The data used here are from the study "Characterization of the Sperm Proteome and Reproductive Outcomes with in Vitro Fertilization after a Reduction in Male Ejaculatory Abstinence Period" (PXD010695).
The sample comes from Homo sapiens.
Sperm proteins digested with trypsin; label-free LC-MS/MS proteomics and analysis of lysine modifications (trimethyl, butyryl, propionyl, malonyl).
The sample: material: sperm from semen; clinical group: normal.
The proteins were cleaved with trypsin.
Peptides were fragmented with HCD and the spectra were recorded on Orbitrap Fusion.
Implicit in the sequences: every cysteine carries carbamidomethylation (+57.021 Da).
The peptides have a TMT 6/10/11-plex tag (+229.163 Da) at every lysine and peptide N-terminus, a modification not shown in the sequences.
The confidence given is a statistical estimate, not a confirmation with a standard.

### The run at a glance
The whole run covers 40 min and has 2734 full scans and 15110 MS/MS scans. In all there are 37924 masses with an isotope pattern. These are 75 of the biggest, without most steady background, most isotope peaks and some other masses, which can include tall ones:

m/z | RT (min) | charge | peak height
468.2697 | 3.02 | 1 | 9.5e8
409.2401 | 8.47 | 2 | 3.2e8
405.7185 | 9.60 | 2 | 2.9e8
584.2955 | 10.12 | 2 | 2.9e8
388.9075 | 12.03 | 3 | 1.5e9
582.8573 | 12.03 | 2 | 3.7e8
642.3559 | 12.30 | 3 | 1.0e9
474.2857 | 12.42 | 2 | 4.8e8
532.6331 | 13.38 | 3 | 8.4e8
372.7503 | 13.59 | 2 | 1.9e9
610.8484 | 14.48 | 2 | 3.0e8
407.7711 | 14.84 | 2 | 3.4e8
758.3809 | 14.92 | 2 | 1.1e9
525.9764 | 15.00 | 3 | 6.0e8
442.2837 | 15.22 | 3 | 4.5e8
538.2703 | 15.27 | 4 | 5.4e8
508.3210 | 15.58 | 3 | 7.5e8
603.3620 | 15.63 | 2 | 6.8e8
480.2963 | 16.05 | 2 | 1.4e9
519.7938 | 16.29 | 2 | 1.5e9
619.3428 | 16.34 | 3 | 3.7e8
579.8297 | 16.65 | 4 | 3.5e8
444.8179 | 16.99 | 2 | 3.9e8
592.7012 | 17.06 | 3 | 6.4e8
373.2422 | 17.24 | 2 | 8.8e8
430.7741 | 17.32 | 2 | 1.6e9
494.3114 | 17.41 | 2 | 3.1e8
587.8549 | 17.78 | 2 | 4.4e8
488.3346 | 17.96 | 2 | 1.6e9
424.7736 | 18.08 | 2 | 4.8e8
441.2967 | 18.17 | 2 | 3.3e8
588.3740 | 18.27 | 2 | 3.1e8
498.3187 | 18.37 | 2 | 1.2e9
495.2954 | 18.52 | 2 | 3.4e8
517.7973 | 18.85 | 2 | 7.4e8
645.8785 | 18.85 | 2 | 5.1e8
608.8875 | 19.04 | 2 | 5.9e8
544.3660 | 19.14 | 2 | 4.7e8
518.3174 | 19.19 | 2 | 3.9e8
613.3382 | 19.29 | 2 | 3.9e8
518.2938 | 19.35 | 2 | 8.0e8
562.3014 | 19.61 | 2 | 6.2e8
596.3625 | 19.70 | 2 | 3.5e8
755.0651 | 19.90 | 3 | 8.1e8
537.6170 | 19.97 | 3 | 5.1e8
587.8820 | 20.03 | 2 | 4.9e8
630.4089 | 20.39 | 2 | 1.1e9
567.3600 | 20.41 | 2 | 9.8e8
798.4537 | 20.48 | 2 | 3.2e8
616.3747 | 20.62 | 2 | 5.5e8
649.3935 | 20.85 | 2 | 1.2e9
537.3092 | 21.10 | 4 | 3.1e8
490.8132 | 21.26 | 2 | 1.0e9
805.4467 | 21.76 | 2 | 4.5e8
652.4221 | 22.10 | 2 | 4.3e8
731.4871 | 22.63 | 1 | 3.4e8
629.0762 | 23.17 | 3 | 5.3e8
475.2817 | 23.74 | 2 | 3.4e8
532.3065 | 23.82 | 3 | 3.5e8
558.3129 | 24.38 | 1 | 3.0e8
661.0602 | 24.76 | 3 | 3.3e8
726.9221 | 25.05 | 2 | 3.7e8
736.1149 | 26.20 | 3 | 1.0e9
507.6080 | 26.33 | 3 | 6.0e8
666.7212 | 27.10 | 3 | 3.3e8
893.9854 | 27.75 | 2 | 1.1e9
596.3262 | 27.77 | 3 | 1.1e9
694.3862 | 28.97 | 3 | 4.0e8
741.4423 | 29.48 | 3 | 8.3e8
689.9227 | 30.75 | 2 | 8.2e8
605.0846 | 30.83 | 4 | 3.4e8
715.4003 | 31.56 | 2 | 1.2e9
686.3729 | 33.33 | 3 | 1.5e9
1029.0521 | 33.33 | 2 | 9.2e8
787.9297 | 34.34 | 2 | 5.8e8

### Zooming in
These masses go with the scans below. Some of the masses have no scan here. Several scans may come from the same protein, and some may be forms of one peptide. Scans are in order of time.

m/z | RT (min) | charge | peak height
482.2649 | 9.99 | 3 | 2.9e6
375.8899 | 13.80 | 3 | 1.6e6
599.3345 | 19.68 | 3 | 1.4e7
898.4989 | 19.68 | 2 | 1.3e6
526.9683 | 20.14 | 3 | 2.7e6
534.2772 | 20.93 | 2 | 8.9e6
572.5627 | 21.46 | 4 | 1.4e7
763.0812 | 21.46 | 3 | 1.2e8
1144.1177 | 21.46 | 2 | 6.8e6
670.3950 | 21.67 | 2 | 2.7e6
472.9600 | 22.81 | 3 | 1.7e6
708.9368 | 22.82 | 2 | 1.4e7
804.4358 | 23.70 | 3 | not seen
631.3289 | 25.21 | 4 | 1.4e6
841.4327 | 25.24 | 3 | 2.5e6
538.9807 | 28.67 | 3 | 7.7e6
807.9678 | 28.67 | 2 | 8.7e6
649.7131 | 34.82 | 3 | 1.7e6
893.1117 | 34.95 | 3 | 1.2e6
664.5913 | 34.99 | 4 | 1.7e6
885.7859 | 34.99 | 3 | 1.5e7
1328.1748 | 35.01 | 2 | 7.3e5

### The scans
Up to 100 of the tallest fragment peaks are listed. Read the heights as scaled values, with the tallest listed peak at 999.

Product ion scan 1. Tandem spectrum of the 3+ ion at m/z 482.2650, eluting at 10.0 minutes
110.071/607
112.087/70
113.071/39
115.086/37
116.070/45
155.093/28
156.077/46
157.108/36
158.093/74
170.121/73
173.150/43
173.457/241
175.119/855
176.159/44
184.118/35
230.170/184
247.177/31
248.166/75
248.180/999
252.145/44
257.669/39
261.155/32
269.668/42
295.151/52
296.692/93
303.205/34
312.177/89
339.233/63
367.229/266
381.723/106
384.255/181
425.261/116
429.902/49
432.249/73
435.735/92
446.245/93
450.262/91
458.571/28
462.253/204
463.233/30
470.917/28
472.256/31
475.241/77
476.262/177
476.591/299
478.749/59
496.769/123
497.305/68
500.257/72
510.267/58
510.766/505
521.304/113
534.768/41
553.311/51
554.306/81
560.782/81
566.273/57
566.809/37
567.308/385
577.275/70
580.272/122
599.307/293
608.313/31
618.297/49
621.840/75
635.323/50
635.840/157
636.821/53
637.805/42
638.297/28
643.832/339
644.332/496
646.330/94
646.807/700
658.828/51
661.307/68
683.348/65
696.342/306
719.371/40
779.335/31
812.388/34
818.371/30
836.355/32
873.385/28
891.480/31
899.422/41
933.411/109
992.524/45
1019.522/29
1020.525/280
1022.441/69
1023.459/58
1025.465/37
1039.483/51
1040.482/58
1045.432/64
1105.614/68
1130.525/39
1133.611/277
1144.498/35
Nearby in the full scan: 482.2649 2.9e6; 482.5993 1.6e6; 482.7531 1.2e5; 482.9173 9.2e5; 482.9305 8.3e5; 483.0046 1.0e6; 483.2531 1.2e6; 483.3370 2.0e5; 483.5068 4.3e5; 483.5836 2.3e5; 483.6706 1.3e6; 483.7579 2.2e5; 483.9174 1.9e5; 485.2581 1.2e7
Annotated peaks: 175.119: y1 | 312.177: y2 | 425.261: y3 | 554.306: y4 | 891.480: b6 | 1020.525: b7 | 1133.611: b8 | 635.840: b9^2 | 157.108: y1-H2O | 158.093: y1-NH3 | 295.151: y2-NH3 | 992.524: a7 | 1105.614: a8 | 476.262: precursor-H2O^3 | 476.591: precursor-NH3^3 | 110.071: imm(H) | 112.087: imm(R-NH3) | 230.170: intact tag
Peptide call: NGETLFELHR
Assignment confidence: moderate

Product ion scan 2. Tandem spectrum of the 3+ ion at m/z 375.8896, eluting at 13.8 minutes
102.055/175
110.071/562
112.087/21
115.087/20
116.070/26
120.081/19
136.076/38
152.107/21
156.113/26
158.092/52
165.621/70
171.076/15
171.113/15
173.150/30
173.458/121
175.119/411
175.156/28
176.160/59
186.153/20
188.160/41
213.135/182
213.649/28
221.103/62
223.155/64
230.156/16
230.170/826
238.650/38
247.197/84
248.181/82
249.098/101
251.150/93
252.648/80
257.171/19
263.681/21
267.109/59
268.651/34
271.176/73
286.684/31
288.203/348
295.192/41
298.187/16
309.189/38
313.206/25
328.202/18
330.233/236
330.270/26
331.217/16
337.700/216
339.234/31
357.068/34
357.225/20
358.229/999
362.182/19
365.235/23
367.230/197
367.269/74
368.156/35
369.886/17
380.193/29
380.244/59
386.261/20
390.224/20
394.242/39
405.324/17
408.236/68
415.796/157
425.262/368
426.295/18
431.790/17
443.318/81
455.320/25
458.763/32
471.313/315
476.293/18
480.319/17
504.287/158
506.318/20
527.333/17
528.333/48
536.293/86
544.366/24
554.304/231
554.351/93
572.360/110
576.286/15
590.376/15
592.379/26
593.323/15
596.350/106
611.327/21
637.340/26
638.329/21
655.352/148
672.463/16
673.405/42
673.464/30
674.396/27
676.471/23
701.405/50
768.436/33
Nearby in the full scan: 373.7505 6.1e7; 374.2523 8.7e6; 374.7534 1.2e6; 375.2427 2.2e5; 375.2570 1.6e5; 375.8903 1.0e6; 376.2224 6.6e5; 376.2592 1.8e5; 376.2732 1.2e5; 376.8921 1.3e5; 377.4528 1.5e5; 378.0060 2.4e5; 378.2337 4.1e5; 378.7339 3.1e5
Annotated peaks: 175.119: y1 | 288.203: y2 | 425.262: y3 | 213.135: y3^2 | 554.304: y4 | 655.352: y5 | 768.436: y6 | 358.229: b1 | 471.313: b2 | 572.360: b3 | 701.405: b4 | 158.092: y1-NH3 | 271.176: y2-NH3 | 408.236: y3-NH3 | 536.293: y4-H2O | 268.651: y4-H2O^2 | 637.340: y5-H2O | 638.329: y5-NH3 | 554.351: b3-H2O | 330.233: a1 | 443.318: a2 | 544.366: a3 | 673.405: a4 | 369.886: precursor-H2O^3 | 223.155: internal HL-CO | 249.098: internal EH-H2O | 251.150: internal HL | 267.109: internal EH | 362.182: internal EHL-H2O | 368.156: internal TEH | 380.193: internal EHL | 102.055: imm(E) | 110.071: imm(H) | 112.087: imm(R-NH3) | 230.170: intact tag
Peptide call: QLTEHLR
Assignment confidence: very strong

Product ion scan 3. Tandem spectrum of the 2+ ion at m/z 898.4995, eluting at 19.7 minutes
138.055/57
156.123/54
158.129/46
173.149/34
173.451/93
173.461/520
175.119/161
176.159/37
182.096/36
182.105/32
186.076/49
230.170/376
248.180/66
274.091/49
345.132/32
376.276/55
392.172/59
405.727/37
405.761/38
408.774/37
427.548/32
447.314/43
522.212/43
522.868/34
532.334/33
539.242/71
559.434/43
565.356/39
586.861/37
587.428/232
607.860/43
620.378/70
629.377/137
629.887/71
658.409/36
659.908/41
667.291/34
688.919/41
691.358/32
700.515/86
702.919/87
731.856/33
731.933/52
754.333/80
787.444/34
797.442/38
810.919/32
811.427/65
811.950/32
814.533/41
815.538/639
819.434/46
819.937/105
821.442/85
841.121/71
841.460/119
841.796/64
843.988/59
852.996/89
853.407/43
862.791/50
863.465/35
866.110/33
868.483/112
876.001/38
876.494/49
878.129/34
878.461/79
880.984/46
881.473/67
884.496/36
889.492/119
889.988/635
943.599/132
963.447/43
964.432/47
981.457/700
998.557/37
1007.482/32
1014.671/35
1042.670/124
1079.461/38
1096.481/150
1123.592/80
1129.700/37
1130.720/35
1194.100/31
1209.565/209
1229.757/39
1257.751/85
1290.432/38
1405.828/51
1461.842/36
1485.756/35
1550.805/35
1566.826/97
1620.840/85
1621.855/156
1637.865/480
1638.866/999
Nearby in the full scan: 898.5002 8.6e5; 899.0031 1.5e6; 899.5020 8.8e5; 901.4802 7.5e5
Annotated peaks: 175.119: y1 | 392.172: y3 | 539.242: y4 | 667.291: y5 | 754.333: y6 | 853.407: y7 | 981.457: y8 | 1096.481: y9 | 1209.565: y10 | 587.428: b1 | 700.515: b2 | 815.538: b3 | 943.599: b4 | 1042.670: b5 | 1129.700: b6 | 565.356: b6^2 | 1257.751: b7 | 629.377: b7^2 | 702.919: b8^2 | 1461.842: b9 | 1621.855: b10 | 811.427: b10^2 | 522.212: y4-NH3 | 963.447: y8-H2O | 964.432: y8-NH3 | 1079.461: y9-NH3 | 620.378: b7-H2O^2 | 559.434: a1 | 1014.671: a5 | 1229.757: a7 | 889.492: precursor-H2O^2 | 889.988: precursor-NH3^2 | 230.170: intact tag
Peptide call: KLDQVSQFGCR
Assignment confidence: very strong

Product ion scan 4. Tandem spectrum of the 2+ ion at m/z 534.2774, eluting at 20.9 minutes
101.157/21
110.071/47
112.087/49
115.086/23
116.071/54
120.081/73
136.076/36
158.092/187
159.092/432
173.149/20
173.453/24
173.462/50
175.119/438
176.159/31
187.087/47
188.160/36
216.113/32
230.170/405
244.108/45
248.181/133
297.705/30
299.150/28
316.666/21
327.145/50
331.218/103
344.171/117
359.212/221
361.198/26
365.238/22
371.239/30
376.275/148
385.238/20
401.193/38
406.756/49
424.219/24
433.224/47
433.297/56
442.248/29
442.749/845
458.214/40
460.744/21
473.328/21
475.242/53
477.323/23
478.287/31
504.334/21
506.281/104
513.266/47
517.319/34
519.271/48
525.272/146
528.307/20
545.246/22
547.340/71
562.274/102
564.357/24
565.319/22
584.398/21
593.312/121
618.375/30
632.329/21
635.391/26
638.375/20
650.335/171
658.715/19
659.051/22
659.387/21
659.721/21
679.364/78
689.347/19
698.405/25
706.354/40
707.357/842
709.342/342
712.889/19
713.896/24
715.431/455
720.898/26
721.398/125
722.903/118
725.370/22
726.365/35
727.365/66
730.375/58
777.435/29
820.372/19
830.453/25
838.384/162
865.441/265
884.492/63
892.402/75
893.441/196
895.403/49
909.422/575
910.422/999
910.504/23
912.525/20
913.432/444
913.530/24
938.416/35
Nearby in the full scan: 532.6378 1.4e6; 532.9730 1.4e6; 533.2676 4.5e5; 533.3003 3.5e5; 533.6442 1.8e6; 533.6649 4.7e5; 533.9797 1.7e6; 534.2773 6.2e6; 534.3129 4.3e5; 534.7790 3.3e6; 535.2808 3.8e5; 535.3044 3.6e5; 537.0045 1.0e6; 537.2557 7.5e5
Annotated peaks: 175.119: y1 | 361.198: y2 | 475.242: y4 | 562.274: y5 | 709.342: y6 | 359.212: b1 | 506.281: b2 | 593.312: b3 | 650.335: b4 | 707.357: b5 | 893.441: b6 | 158.092: y1-NH3 | 344.171: y2-NH3 | 401.193: y3-NH3 | 458.214: y4-NH3 | 545.246: y5-NH3 | 632.329: b4-H2O | 689.347: b5-H2O | 331.218: a1 | 478.287: a2 | 565.319: a3 | 679.364: a5 | 865.441: a6 | 525.272: precursor-H2O^2 | 112.087: imm(R-NH3) | 120.081: imm(F) | 159.092: imm(W) | 230.170: intact tag
Peptide call: EFSGGWR
Assignment confidence: very strong

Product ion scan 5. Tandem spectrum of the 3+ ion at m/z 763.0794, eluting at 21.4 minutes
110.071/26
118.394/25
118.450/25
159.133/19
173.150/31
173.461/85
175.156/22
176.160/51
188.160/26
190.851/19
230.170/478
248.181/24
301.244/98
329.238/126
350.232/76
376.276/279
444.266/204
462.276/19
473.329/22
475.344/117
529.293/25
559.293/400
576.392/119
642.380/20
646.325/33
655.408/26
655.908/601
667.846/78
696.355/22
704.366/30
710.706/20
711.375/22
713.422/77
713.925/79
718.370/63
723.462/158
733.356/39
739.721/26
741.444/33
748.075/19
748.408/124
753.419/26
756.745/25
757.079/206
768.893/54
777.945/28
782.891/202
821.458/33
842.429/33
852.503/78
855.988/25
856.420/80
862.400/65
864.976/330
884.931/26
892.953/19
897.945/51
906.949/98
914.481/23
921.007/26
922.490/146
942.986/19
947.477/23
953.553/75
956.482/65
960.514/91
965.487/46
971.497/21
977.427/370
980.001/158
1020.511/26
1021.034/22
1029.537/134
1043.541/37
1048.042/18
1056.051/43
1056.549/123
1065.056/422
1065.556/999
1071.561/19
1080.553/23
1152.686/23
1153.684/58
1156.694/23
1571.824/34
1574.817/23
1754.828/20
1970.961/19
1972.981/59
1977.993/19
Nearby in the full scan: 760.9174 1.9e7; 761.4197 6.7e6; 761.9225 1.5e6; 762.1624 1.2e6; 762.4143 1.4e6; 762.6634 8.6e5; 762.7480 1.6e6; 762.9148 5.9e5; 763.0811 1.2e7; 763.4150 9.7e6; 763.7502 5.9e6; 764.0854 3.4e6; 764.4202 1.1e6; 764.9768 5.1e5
Annotated peaks: 376.276: y1 | 475.344: y2 | 576.392: y3 | 723.462: y4 | 852.503: y5 | 953.553: y6 | 655.908: y7^2 | 713.422: y8^2 | 777.945: y9^2 | 821.458: y10^2 | 864.976: y11^2 | 922.490: y12^2 | 980.001: y13^2 | 329.238: b1 | 444.266: b2 | 559.293: b3 | 646.325: b4 | 733.356: b5 | 862.400: b6 | 977.427: b7 | 667.846: b8^2 | 718.370: b9^2 | 782.891: b10^2 | 856.420: b11^2 | 906.949: b12^2 | 956.482: b13^2 | 971.497: y13-NH3^2 | 897.945: b12-H2O^2 | 947.477: b13-H2O^2 | 301.244: a1 | 757.079: precursor-H2O^3 | 230.170: intact tag | 713.925: y8^2+i
Peptide call: VDDSSEDKTEFTVK
Assignment confidence: very strong

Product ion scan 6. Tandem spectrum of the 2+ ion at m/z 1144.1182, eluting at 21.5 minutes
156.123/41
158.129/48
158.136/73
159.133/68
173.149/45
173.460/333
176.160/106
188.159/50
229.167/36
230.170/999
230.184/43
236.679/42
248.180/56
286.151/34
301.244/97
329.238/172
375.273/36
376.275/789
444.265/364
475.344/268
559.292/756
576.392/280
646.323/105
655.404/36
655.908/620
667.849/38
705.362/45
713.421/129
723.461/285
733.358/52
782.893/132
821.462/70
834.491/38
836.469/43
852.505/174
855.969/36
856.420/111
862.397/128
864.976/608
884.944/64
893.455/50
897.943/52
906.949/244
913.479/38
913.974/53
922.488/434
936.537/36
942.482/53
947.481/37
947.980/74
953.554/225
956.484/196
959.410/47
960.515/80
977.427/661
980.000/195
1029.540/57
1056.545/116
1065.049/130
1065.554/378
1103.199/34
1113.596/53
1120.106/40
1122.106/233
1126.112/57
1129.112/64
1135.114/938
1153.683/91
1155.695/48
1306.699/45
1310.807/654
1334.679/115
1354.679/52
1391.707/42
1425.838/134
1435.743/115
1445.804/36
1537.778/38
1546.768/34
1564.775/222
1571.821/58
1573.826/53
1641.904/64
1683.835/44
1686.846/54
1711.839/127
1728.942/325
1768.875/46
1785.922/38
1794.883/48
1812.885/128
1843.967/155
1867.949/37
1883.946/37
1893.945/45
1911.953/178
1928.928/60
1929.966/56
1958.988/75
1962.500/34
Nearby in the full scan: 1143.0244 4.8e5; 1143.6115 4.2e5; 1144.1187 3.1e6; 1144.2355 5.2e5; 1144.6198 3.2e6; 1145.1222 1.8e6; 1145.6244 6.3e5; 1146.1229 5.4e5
The same neutral mass as scan 5, in a different charge state and at about the same time. Recurring here: that scan's y5, y6, y7^2, y8^2, y10^2, y11^2, y12^2 and y13^2.
Annotated peaks: 376.275: y1 | 475.344: y2 | 576.392: y3 | 723.461: y4 | 852.505: y5 | 953.554: y6 | 1310.807: y7 | 655.908: y7^2 | 1425.838: y8 | 713.421: y8^2 | 1641.904: y10 | 821.462: y10^2 | 1728.942: y11 | 864.976: y11^2 | 1843.967: y12 | 922.488: y12^2 | 1958.988: y13 | 980.000: y13^2 | 329.238: b1 | 444.265: b2 | 559.292: b3 | 646.323: b4 | 733.358: b5 | 862.397: b6 | 977.427: b7 | 1334.679: b8 | 667.849: b8^2 | 1435.743: b9 | 1564.775: b10 | 782.893: b10^2 | 1711.839: b11 | 856.420: b11^2 | 1812.885: b12 | 906.949: b12^2 | 1911.953: b13 | 956.484: b13^2 | 834.491: y5-H2O | 855.969: y11-H2O^2 | 913.479: y12-H2O^2 | 913.974: y12-NH3^2 | 959.410: b7-H2O | 1546.768: b10-H2O | 1794.883: b12-H2O | 897.943: b12-H2O^2 | 1893.945: b13-H2O | 947.481: b13-H2O^2 | 301.244: a1 | 705.362: a5 | 1135.114: precursor-H2O^2 | 230.170: intact tag | 947.980: b13-H2O^2+i
Peptide call: VDDSSEDKTEFTVK
Assignment confidence: very strong

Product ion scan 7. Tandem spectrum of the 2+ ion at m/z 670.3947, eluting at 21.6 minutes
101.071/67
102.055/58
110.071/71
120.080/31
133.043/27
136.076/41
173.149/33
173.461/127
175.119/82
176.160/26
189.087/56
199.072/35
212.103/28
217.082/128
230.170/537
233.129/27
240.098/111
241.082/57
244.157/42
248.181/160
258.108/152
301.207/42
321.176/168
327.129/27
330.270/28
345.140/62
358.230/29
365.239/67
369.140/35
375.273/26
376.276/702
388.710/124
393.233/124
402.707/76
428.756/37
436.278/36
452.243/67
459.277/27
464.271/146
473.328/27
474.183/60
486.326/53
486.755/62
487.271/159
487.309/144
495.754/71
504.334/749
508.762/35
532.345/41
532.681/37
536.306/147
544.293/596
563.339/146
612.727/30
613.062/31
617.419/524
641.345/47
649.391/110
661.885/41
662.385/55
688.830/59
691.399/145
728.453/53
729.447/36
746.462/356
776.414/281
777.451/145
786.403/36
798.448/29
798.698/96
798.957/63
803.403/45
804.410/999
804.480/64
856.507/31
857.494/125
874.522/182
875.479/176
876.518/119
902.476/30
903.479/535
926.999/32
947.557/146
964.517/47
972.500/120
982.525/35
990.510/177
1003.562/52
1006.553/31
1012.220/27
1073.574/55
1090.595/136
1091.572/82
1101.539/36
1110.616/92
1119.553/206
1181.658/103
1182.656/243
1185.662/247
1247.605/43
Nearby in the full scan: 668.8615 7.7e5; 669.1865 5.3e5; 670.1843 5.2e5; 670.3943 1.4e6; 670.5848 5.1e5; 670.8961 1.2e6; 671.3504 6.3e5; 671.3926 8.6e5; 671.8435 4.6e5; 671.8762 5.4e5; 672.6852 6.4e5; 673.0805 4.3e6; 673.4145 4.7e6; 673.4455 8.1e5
Annotated peaks: 376.276: y1 | 536.306: y2 | 649.391: y3 | 777.451: y4 | 876.518: y5 | 947.557: y6 | 393.233: b1 | 464.271: b2 | 563.339: b3 | 691.399: b4 | 804.480: b5 | 964.517: b6 | 365.239: a1 | 436.278: a2 | 661.885: precursor-NH3^2 | 101.071: imm(Q) | 133.043: imm(C(cam)) | 136.076: imm(Y) | 230.170: intact tag | 662.385: precursor-NH3^2+i
Peptide call: YAVQICK
Assignment confidence: very strong

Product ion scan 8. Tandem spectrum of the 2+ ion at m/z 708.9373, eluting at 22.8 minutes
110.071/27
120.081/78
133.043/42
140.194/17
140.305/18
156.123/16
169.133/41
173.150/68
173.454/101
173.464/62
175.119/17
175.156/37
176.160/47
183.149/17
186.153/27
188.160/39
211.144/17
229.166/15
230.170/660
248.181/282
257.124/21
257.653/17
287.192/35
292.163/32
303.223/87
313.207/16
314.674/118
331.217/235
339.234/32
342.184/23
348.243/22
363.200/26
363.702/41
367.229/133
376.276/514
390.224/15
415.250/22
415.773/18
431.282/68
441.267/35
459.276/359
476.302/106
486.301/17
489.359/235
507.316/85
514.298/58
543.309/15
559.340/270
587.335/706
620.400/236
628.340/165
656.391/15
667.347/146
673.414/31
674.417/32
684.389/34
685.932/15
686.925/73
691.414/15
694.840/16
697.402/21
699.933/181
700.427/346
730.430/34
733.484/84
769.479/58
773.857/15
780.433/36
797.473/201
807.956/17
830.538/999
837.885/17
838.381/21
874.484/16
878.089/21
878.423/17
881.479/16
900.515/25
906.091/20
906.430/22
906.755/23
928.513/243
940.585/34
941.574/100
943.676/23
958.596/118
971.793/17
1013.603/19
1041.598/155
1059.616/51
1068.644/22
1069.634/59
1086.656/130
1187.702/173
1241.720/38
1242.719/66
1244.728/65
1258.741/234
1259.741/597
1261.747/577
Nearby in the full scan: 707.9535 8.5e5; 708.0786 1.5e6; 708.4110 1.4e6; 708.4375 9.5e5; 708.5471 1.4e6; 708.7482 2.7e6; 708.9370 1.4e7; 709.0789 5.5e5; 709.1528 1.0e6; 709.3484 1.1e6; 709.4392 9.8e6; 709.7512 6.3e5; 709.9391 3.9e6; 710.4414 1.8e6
Annotated peaks: 376.276: y1 | 489.359: y2 | 620.400: y3 | 733.484: y4 | 830.538: y5 | 415.773: y5^2 | 958.596: y6 | 1086.656: y7 | 331.217: b1 | 459.276: b2 | 587.335: b3 | 684.389: b4 | 797.473: b5 | 928.513: b6 | 1041.598: b7 | 941.574: y6-NH3 | 1069.634: y7-NH3 | 441.267: b2-H2O | 303.223: a1 | 431.282: a2 | 559.340: a3 | 656.391: a4 | 769.479: a5 | 900.515: a6 | 1013.603: a7 | 699.933: precursor-H2O^2 | 700.427: precursor-NH3^2 | 183.149: internal PL-CO | 211.144: internal PL | 257.124: internal QQ | 342.184: internal PLM | 230.170: intact tag
Peptide call: TQQPLMLK
Assignment confidence: very strong

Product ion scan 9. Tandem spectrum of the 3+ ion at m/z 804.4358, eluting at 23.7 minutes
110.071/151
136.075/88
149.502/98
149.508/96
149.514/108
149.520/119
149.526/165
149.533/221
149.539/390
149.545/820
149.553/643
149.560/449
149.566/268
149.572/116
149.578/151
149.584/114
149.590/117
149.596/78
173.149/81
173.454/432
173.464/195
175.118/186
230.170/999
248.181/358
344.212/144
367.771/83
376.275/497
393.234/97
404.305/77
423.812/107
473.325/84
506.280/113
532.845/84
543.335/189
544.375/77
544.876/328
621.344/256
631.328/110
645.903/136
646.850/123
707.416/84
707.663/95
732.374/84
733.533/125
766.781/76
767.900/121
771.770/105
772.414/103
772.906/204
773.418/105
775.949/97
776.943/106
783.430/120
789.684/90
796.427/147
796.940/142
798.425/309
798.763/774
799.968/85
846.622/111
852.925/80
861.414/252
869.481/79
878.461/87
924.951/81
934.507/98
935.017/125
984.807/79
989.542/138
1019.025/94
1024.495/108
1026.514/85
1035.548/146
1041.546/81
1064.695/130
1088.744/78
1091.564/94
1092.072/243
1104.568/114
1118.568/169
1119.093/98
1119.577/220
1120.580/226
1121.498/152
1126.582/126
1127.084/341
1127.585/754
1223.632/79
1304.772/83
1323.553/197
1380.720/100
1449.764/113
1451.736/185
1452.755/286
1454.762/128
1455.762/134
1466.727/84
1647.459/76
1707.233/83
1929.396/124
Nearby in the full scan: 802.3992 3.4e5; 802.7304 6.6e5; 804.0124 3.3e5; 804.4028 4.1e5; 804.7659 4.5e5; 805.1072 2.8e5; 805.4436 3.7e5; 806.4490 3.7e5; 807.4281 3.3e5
Annotated peaks: 376.275: y1 | 733.533: y2 | 846.622: y3 | 423.812: y3^2 | 1088.744: y5 | 544.876: y5^2 | 645.903: y7^2 | 775.949: y9^2 | 934.507: y12^2 | 344.212: b1 | 631.328: b4 | 732.374: b5 | 861.414: b6 | 1121.498: b8 | 1323.553: b10 | 798.425: precursor-H2O^3 | 798.763: precursor-NH3^3 | 230.170: intact tag | 935.017: y12^2+i
Peptide call: NAESTEMESDLELKK
Assignment confidence: very strong

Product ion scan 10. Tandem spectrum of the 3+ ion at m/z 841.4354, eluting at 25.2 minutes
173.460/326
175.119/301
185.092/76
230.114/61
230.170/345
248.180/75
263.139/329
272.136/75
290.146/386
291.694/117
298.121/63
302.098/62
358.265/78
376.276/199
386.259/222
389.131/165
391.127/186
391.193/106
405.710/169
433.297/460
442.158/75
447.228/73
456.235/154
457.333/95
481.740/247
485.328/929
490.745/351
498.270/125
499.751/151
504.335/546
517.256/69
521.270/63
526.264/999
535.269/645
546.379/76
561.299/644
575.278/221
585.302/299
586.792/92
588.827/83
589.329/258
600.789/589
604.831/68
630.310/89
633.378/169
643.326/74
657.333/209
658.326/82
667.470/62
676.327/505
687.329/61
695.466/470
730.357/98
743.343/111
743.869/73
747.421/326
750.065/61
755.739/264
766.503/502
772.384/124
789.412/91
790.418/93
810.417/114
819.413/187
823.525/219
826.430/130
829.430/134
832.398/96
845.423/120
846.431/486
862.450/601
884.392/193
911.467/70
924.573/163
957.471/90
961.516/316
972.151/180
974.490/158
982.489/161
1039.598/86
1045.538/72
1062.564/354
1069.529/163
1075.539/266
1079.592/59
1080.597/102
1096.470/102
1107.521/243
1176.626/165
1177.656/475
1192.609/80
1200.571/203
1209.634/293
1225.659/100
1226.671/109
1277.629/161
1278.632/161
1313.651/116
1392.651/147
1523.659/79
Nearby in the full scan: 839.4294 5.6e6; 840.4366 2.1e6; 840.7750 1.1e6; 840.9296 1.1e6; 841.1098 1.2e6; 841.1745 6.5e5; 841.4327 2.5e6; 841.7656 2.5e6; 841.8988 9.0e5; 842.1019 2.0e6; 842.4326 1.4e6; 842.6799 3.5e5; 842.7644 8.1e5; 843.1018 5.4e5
Annotated peaks: 376.276: y1 | 433.297: y2 | 504.335: y3 | 633.378: y4 | 747.421: y5 | 862.450: y6 | 961.516: y7 | 1062.564: y8 | 1209.634: y9 | 498.270: b2 | 585.302: b3 | 810.417: b5 | 405.710: b5^2 | 911.467: b6 | 456.235: b6^2 | 499.751: b7^2 | 1069.529: b8 | 535.269: b8^2 | 1200.571: b9 | 600.789: b9^2 | 1313.651: b10 | 657.333: b10^2 | 358.265: y1-H2O | 845.423: y6-NH3 | 1045.538: y8-NH3 | 1192.609: y9-NH3 | 447.228: b6-H2O^2 | 490.745: b7-H2O^2 | 526.264: b8-H2O^2 | 772.384: b12-H2O^2 | 230.170: intact tag
Peptide call: MHSPQTSAMLFTVDNEAGK
Assignment confidence: very strong

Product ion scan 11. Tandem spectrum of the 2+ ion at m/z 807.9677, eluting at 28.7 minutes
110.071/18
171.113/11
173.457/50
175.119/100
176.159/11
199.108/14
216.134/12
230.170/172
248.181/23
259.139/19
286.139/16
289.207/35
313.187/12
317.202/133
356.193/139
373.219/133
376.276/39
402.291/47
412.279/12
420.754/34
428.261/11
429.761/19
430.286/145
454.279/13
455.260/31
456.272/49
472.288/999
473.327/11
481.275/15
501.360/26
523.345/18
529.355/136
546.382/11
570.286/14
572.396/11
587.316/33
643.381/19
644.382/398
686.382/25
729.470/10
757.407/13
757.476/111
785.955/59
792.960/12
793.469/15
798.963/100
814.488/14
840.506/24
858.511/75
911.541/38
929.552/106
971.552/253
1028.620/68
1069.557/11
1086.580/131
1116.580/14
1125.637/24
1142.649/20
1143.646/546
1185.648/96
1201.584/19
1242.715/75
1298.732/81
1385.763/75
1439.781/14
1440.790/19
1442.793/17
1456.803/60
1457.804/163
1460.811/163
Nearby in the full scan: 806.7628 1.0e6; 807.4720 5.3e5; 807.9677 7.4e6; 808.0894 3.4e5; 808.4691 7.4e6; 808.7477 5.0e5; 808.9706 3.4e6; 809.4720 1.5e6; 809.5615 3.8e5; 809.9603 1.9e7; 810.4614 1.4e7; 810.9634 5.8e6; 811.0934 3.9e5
Annotated peaks: 175.119: y1 | 373.219: y3 | 472.288: y4 | 587.316: y5 | 686.382: y6 | 971.552: y9 | 1086.580: y10 | 1185.648: y11 | 1298.732: y12 | 317.202: b1 | 430.286: b2 | 529.355: b3 | 644.382: b4 | 858.511: b6 | 929.552: b7 | 1028.620: b8 | 1143.646: b9 | 1242.715: b10 | 259.139: y2-NH3 | 356.193: y3-NH3 | 454.279: y4-H2O | 455.260: y4-NH3 | 570.286: y5-NH3 | 1069.557: y10-NH3 | 412.279: b2-H2O | 840.506: b6-H2O | 911.541: b7-H2O | 1125.637: b9-H2O | 289.207: a1 | 402.291: a2 | 501.360: a3 | 798.963: precursor-H2O^2 | 171.113: internal AV | 199.108: internal PT | 286.139: internal AVD | 230.170: intact tag
Peptide call: SLVDLTAVDVPTR
Assignment confidence: very strong

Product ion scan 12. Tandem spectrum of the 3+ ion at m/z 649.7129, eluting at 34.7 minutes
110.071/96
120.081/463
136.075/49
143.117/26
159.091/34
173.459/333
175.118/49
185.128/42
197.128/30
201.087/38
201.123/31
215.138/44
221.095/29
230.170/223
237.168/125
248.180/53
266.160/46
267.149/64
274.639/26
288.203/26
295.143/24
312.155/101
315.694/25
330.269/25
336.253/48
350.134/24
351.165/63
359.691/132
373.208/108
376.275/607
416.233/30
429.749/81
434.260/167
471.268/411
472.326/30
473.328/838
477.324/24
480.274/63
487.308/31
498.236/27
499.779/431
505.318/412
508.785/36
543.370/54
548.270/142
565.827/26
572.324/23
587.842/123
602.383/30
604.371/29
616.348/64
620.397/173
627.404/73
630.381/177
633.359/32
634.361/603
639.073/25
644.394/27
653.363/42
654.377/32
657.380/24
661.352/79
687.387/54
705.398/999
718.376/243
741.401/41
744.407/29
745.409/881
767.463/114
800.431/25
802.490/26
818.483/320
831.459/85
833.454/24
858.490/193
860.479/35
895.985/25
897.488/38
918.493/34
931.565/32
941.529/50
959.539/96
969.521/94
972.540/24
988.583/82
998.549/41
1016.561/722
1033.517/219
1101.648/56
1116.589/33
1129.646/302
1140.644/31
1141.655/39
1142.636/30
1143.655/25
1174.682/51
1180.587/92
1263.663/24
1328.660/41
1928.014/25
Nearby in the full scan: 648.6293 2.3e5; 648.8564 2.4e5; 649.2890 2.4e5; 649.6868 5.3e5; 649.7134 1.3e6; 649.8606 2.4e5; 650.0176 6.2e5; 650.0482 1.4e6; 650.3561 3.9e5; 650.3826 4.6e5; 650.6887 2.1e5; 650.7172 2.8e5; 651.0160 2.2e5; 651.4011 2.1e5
Annotated peaks: 376.275: y1 | 505.318: y2 | 634.361: y3 | 705.398: y4 | 818.483: y5 | 931.565: y6 | 988.583: y7 | 434.260: b2 | 630.381: b4 | 745.409: b5 | 858.490: b6 | 959.539: b7 | 1016.561: b8 | 1129.646: b9 | 487.308: y2-H2O | 616.348: y3-H2O | 687.387: y4-H2O | 941.529: b7-H2O | 998.549: b8-H2O | 602.383: a4 | 1101.648: a9 | 185.128: internal IA | 197.128: internal PV | 201.087: internal AE | 215.138: internal LT | 312.155: internal PVD | 120.081: imm(F) | 230.170: intact tag
Peptide call: GFPVDLTGLIAEEK
Assignment confidence: very strong

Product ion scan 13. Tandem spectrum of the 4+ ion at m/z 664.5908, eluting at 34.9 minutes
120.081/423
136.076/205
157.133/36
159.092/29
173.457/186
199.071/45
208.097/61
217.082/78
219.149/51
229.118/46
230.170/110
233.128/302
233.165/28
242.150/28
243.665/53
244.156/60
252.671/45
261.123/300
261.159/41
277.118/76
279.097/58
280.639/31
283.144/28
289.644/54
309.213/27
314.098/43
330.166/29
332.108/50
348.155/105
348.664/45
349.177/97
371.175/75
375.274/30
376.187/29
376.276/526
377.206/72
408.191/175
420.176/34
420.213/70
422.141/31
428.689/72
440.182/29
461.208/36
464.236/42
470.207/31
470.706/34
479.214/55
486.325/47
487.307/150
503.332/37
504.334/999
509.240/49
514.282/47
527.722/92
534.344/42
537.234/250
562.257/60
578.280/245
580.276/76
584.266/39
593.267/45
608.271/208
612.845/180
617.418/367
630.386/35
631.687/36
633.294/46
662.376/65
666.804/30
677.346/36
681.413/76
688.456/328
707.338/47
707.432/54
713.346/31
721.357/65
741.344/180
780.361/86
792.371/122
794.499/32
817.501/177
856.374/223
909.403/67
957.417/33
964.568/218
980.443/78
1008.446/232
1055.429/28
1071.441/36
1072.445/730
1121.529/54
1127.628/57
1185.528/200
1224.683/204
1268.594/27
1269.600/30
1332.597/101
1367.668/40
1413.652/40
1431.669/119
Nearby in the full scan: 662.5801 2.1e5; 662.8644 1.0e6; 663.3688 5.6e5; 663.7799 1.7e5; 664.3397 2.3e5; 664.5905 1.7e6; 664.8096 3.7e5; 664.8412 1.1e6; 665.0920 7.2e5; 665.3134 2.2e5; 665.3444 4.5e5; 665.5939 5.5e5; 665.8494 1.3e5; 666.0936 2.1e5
Annotated peaks: 376.276: y1 | 504.334: y2 | 252.671: y2^2 | 617.418: y3 | 309.213: y3^2 | 688.456: y4 | 817.501: y5 | 964.568: y6 | 1127.628: y7 | 1224.683: y8 | 612.845: y8^2 | 662.376: y9^2 | 377.206: b1 | 464.236: b2 | 578.280: b3 | 741.344: b4 | 856.374: b5 | 957.417: b6 | 1072.445: b7 | 1185.528: b8 | 1332.597: b9 | 1431.669: b10 | 486.325: y2-H2O | 487.307: y2-NH3 | 244.156: y2-NH3^2 | 514.282: b3-CH4SO | 677.346: b4-CH4SO | 792.371: b5-CH4SO | 1008.446: b7-CH4SO | 1121.529: b8-CH4SO | 1268.594: b9-CH4SO | 1367.668: b10-CH4SO | 1413.652: b10-H2O | 713.346: a4 | 199.071: internal DT-H2O | 217.082: internal DT | 229.118: internal DL | 233.128: internal PY-CO | 233.165: internal LF-CO | 242.150: internal IQ | 261.123: internal PY | 261.159: internal LF | 277.118: internal FE | 279.097: internal YD | 314.098: internal DTD-H2O | 330.166: internal TDL | 332.108: internal DTD | 348.155: internal FEA | 376.187: internal DLF | 408.191: internal PYF | 440.182: internal YFE | 537.234: internal PYFE | 608.271: internal PYFEA | 721.357: internal PYFEAI | 120.081: imm(F) | 136.076: imm(Y) | 230.170: intact tag | 1269.600: b9-CH4SO+i
Peptide call: M[Oxidation]SNYDTDLFVPYFEAIQK
Assignment confidence: very strong

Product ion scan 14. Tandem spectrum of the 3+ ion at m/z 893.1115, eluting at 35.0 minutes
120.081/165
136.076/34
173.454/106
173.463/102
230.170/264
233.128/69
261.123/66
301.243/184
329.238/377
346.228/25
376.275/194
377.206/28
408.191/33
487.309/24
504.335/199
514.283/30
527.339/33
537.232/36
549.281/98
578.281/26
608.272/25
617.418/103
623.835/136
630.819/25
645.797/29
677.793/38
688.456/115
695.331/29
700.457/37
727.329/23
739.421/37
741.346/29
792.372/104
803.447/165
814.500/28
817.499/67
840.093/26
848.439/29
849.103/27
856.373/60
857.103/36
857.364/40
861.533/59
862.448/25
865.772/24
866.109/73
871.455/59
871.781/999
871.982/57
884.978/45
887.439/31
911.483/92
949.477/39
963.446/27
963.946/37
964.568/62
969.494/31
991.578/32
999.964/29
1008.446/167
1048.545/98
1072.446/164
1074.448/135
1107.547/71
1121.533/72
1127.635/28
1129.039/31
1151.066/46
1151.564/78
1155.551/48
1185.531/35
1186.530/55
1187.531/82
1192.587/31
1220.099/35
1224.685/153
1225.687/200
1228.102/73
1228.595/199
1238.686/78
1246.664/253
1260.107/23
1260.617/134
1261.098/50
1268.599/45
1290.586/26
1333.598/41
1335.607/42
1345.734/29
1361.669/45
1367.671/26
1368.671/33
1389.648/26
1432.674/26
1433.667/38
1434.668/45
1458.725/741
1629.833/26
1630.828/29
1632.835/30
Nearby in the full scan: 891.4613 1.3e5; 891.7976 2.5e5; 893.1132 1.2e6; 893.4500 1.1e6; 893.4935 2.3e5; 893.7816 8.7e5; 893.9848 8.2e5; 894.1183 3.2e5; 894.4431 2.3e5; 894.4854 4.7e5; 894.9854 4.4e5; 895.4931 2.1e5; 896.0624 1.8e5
Annotated peaks: no assignments
Peptide call: unidentified

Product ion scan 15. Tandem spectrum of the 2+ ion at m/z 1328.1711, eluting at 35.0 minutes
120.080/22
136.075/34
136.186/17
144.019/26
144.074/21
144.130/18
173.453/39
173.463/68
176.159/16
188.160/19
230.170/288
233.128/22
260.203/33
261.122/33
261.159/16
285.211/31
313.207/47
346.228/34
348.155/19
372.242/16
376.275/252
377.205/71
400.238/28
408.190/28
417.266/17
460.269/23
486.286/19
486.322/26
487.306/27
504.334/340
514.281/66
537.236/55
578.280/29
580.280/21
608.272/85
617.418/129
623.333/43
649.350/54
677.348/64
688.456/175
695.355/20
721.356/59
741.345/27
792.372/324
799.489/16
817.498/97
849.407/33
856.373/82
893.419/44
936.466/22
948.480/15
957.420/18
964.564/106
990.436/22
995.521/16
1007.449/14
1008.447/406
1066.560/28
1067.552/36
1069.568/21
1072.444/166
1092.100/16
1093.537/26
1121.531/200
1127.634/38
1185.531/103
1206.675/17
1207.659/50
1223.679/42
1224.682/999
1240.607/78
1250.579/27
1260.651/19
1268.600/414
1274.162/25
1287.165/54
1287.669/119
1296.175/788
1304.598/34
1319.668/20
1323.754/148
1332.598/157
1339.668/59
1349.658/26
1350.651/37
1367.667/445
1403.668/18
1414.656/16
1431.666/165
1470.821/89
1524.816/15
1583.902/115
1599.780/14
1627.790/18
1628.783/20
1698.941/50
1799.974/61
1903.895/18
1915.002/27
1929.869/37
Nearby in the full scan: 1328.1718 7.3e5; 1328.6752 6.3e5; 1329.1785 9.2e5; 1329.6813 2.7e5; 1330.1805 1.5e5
The same neutral mass as scan 13, in a different charge state and at about the same time. Shared peaks include that scan's y1, y2, y3, y4, y5, y6, y7 and y8.
Annotated peaks: 376.275: y1 | 504.334: y2 | 617.418: y3 | 688.456: y4 | 817.498: y5 | 964.564: y6 | 1127.634: y7 | 1224.682: y8 | 1323.754: y9 | 1470.821: y10 | 1583.902: y11 | 1698.941: y12 | 1799.974: y13 | 1915.002: y14 | 377.205: b1 | 578.280: b3 | 741.345: b4 | 856.373: b5 | 957.420: b6 | 1072.444: b7 | 1185.531: b8 | 1332.598: b9 | 1431.666: b10 | 486.322: y2-H2O | 487.306: y2-NH3 | 799.489: y5-H2O | 1206.675: y8-H2O | 1207.659: y8-NH3 | 400.238: b2-CH4SO | 514.281: b3-CH4SO | 677.348: b4-CH4SO | 792.372: b5-CH4SO | 893.419: b6-CH4SO | 1008.447: b7-CH4SO | 1121.531: b8-CH4SO | 1268.600: b9-CH4SO | 1367.667: b10-CH4SO | 1627.790: b12-CH4SO | 1903.895: b14-CH4SO | 1304.598: a9 | 1403.668: a10 | 1296.175: precursor-CH4SO^2 | 1319.668: precursor-NH3^2 | 233.128: internal PY-CO | 261.122: internal PY | 261.159: internal LF | 348.155: internal FEA | 408.190: internal PYF | 537.236: internal PYFE | 608.272: internal PYFEA | 721.356: internal PYFEAI | 120.080: imm(F) | 136.075: imm(Y) | 230.170: intact tag | 1628.783: b12-CH4SO+i
Peptide call: M[Oxidation]SNYDTDLFVPYFEAIQK
Assignment confidence: very strong

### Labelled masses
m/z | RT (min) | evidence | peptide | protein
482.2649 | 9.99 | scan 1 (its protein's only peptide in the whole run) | NGETLFELHR (uncertain) | FAM111A, if the peptide is right (rests on one peptide)
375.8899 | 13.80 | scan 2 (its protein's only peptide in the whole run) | QLTEHLR | ZNF425 (or a close relative) (rests on one peptide)
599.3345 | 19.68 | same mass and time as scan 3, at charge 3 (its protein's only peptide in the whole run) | KLDQVSQFGCR | OGA (rests on one peptide)
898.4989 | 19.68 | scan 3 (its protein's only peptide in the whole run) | KLDQVSQFGCR | OGA (rests on one peptide)
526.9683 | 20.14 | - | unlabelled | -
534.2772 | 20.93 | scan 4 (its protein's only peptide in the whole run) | EFSGGWR | ABCF3 (rests on one peptide)
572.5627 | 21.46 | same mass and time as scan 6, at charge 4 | VDDSSEDKTEFTVK | AARS1
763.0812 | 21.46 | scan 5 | VDDSSEDKTEFTVK | AARS1
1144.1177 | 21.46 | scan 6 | VDDSSEDKTEFTVK | AARS1
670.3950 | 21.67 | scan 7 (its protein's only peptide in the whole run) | YAVQICK | JAK1 (rests on one peptide)
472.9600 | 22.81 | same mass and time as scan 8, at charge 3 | TQQPLMLK | TBCE
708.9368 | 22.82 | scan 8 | TQQPLMLK | TBCE
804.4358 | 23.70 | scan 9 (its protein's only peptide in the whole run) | NAESTEMESDLELKK | CYLC1 (rests on one peptide)
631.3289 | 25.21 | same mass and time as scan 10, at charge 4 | MHSPQTSAMLFTVDNEAGK | AARS1
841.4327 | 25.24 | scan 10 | MHSPQTSAMLFTVDNEAGK | AARS1
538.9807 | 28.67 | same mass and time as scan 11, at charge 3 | SLVDLTAVDVPTR | NDUFS3
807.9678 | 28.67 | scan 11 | SLVDLTAVDVPTR | NDUFS3
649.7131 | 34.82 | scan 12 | GFPVDLTGLIAEEK | AARS1
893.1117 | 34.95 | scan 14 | unlabelled | -
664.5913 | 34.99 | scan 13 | M[Oxidation]SNYDTDLFVPYFEAIQK | AARS1
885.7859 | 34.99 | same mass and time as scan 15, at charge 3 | M[Oxidation]SNYDTDLFVPYFEAIQK | AARS1
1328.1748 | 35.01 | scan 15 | M[Oxidation]SNYDTDLFVPYFEAIQK | AARS1

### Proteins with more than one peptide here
- Scans 5, 6, 10, 12, 13 and 15: 4 peptides of Alanine--tRNA ligase, cytoplasmic (AARS1, P49588). These scans cover residues 255-272, 419-432, 551-564 and 880-898 of its 968 residues.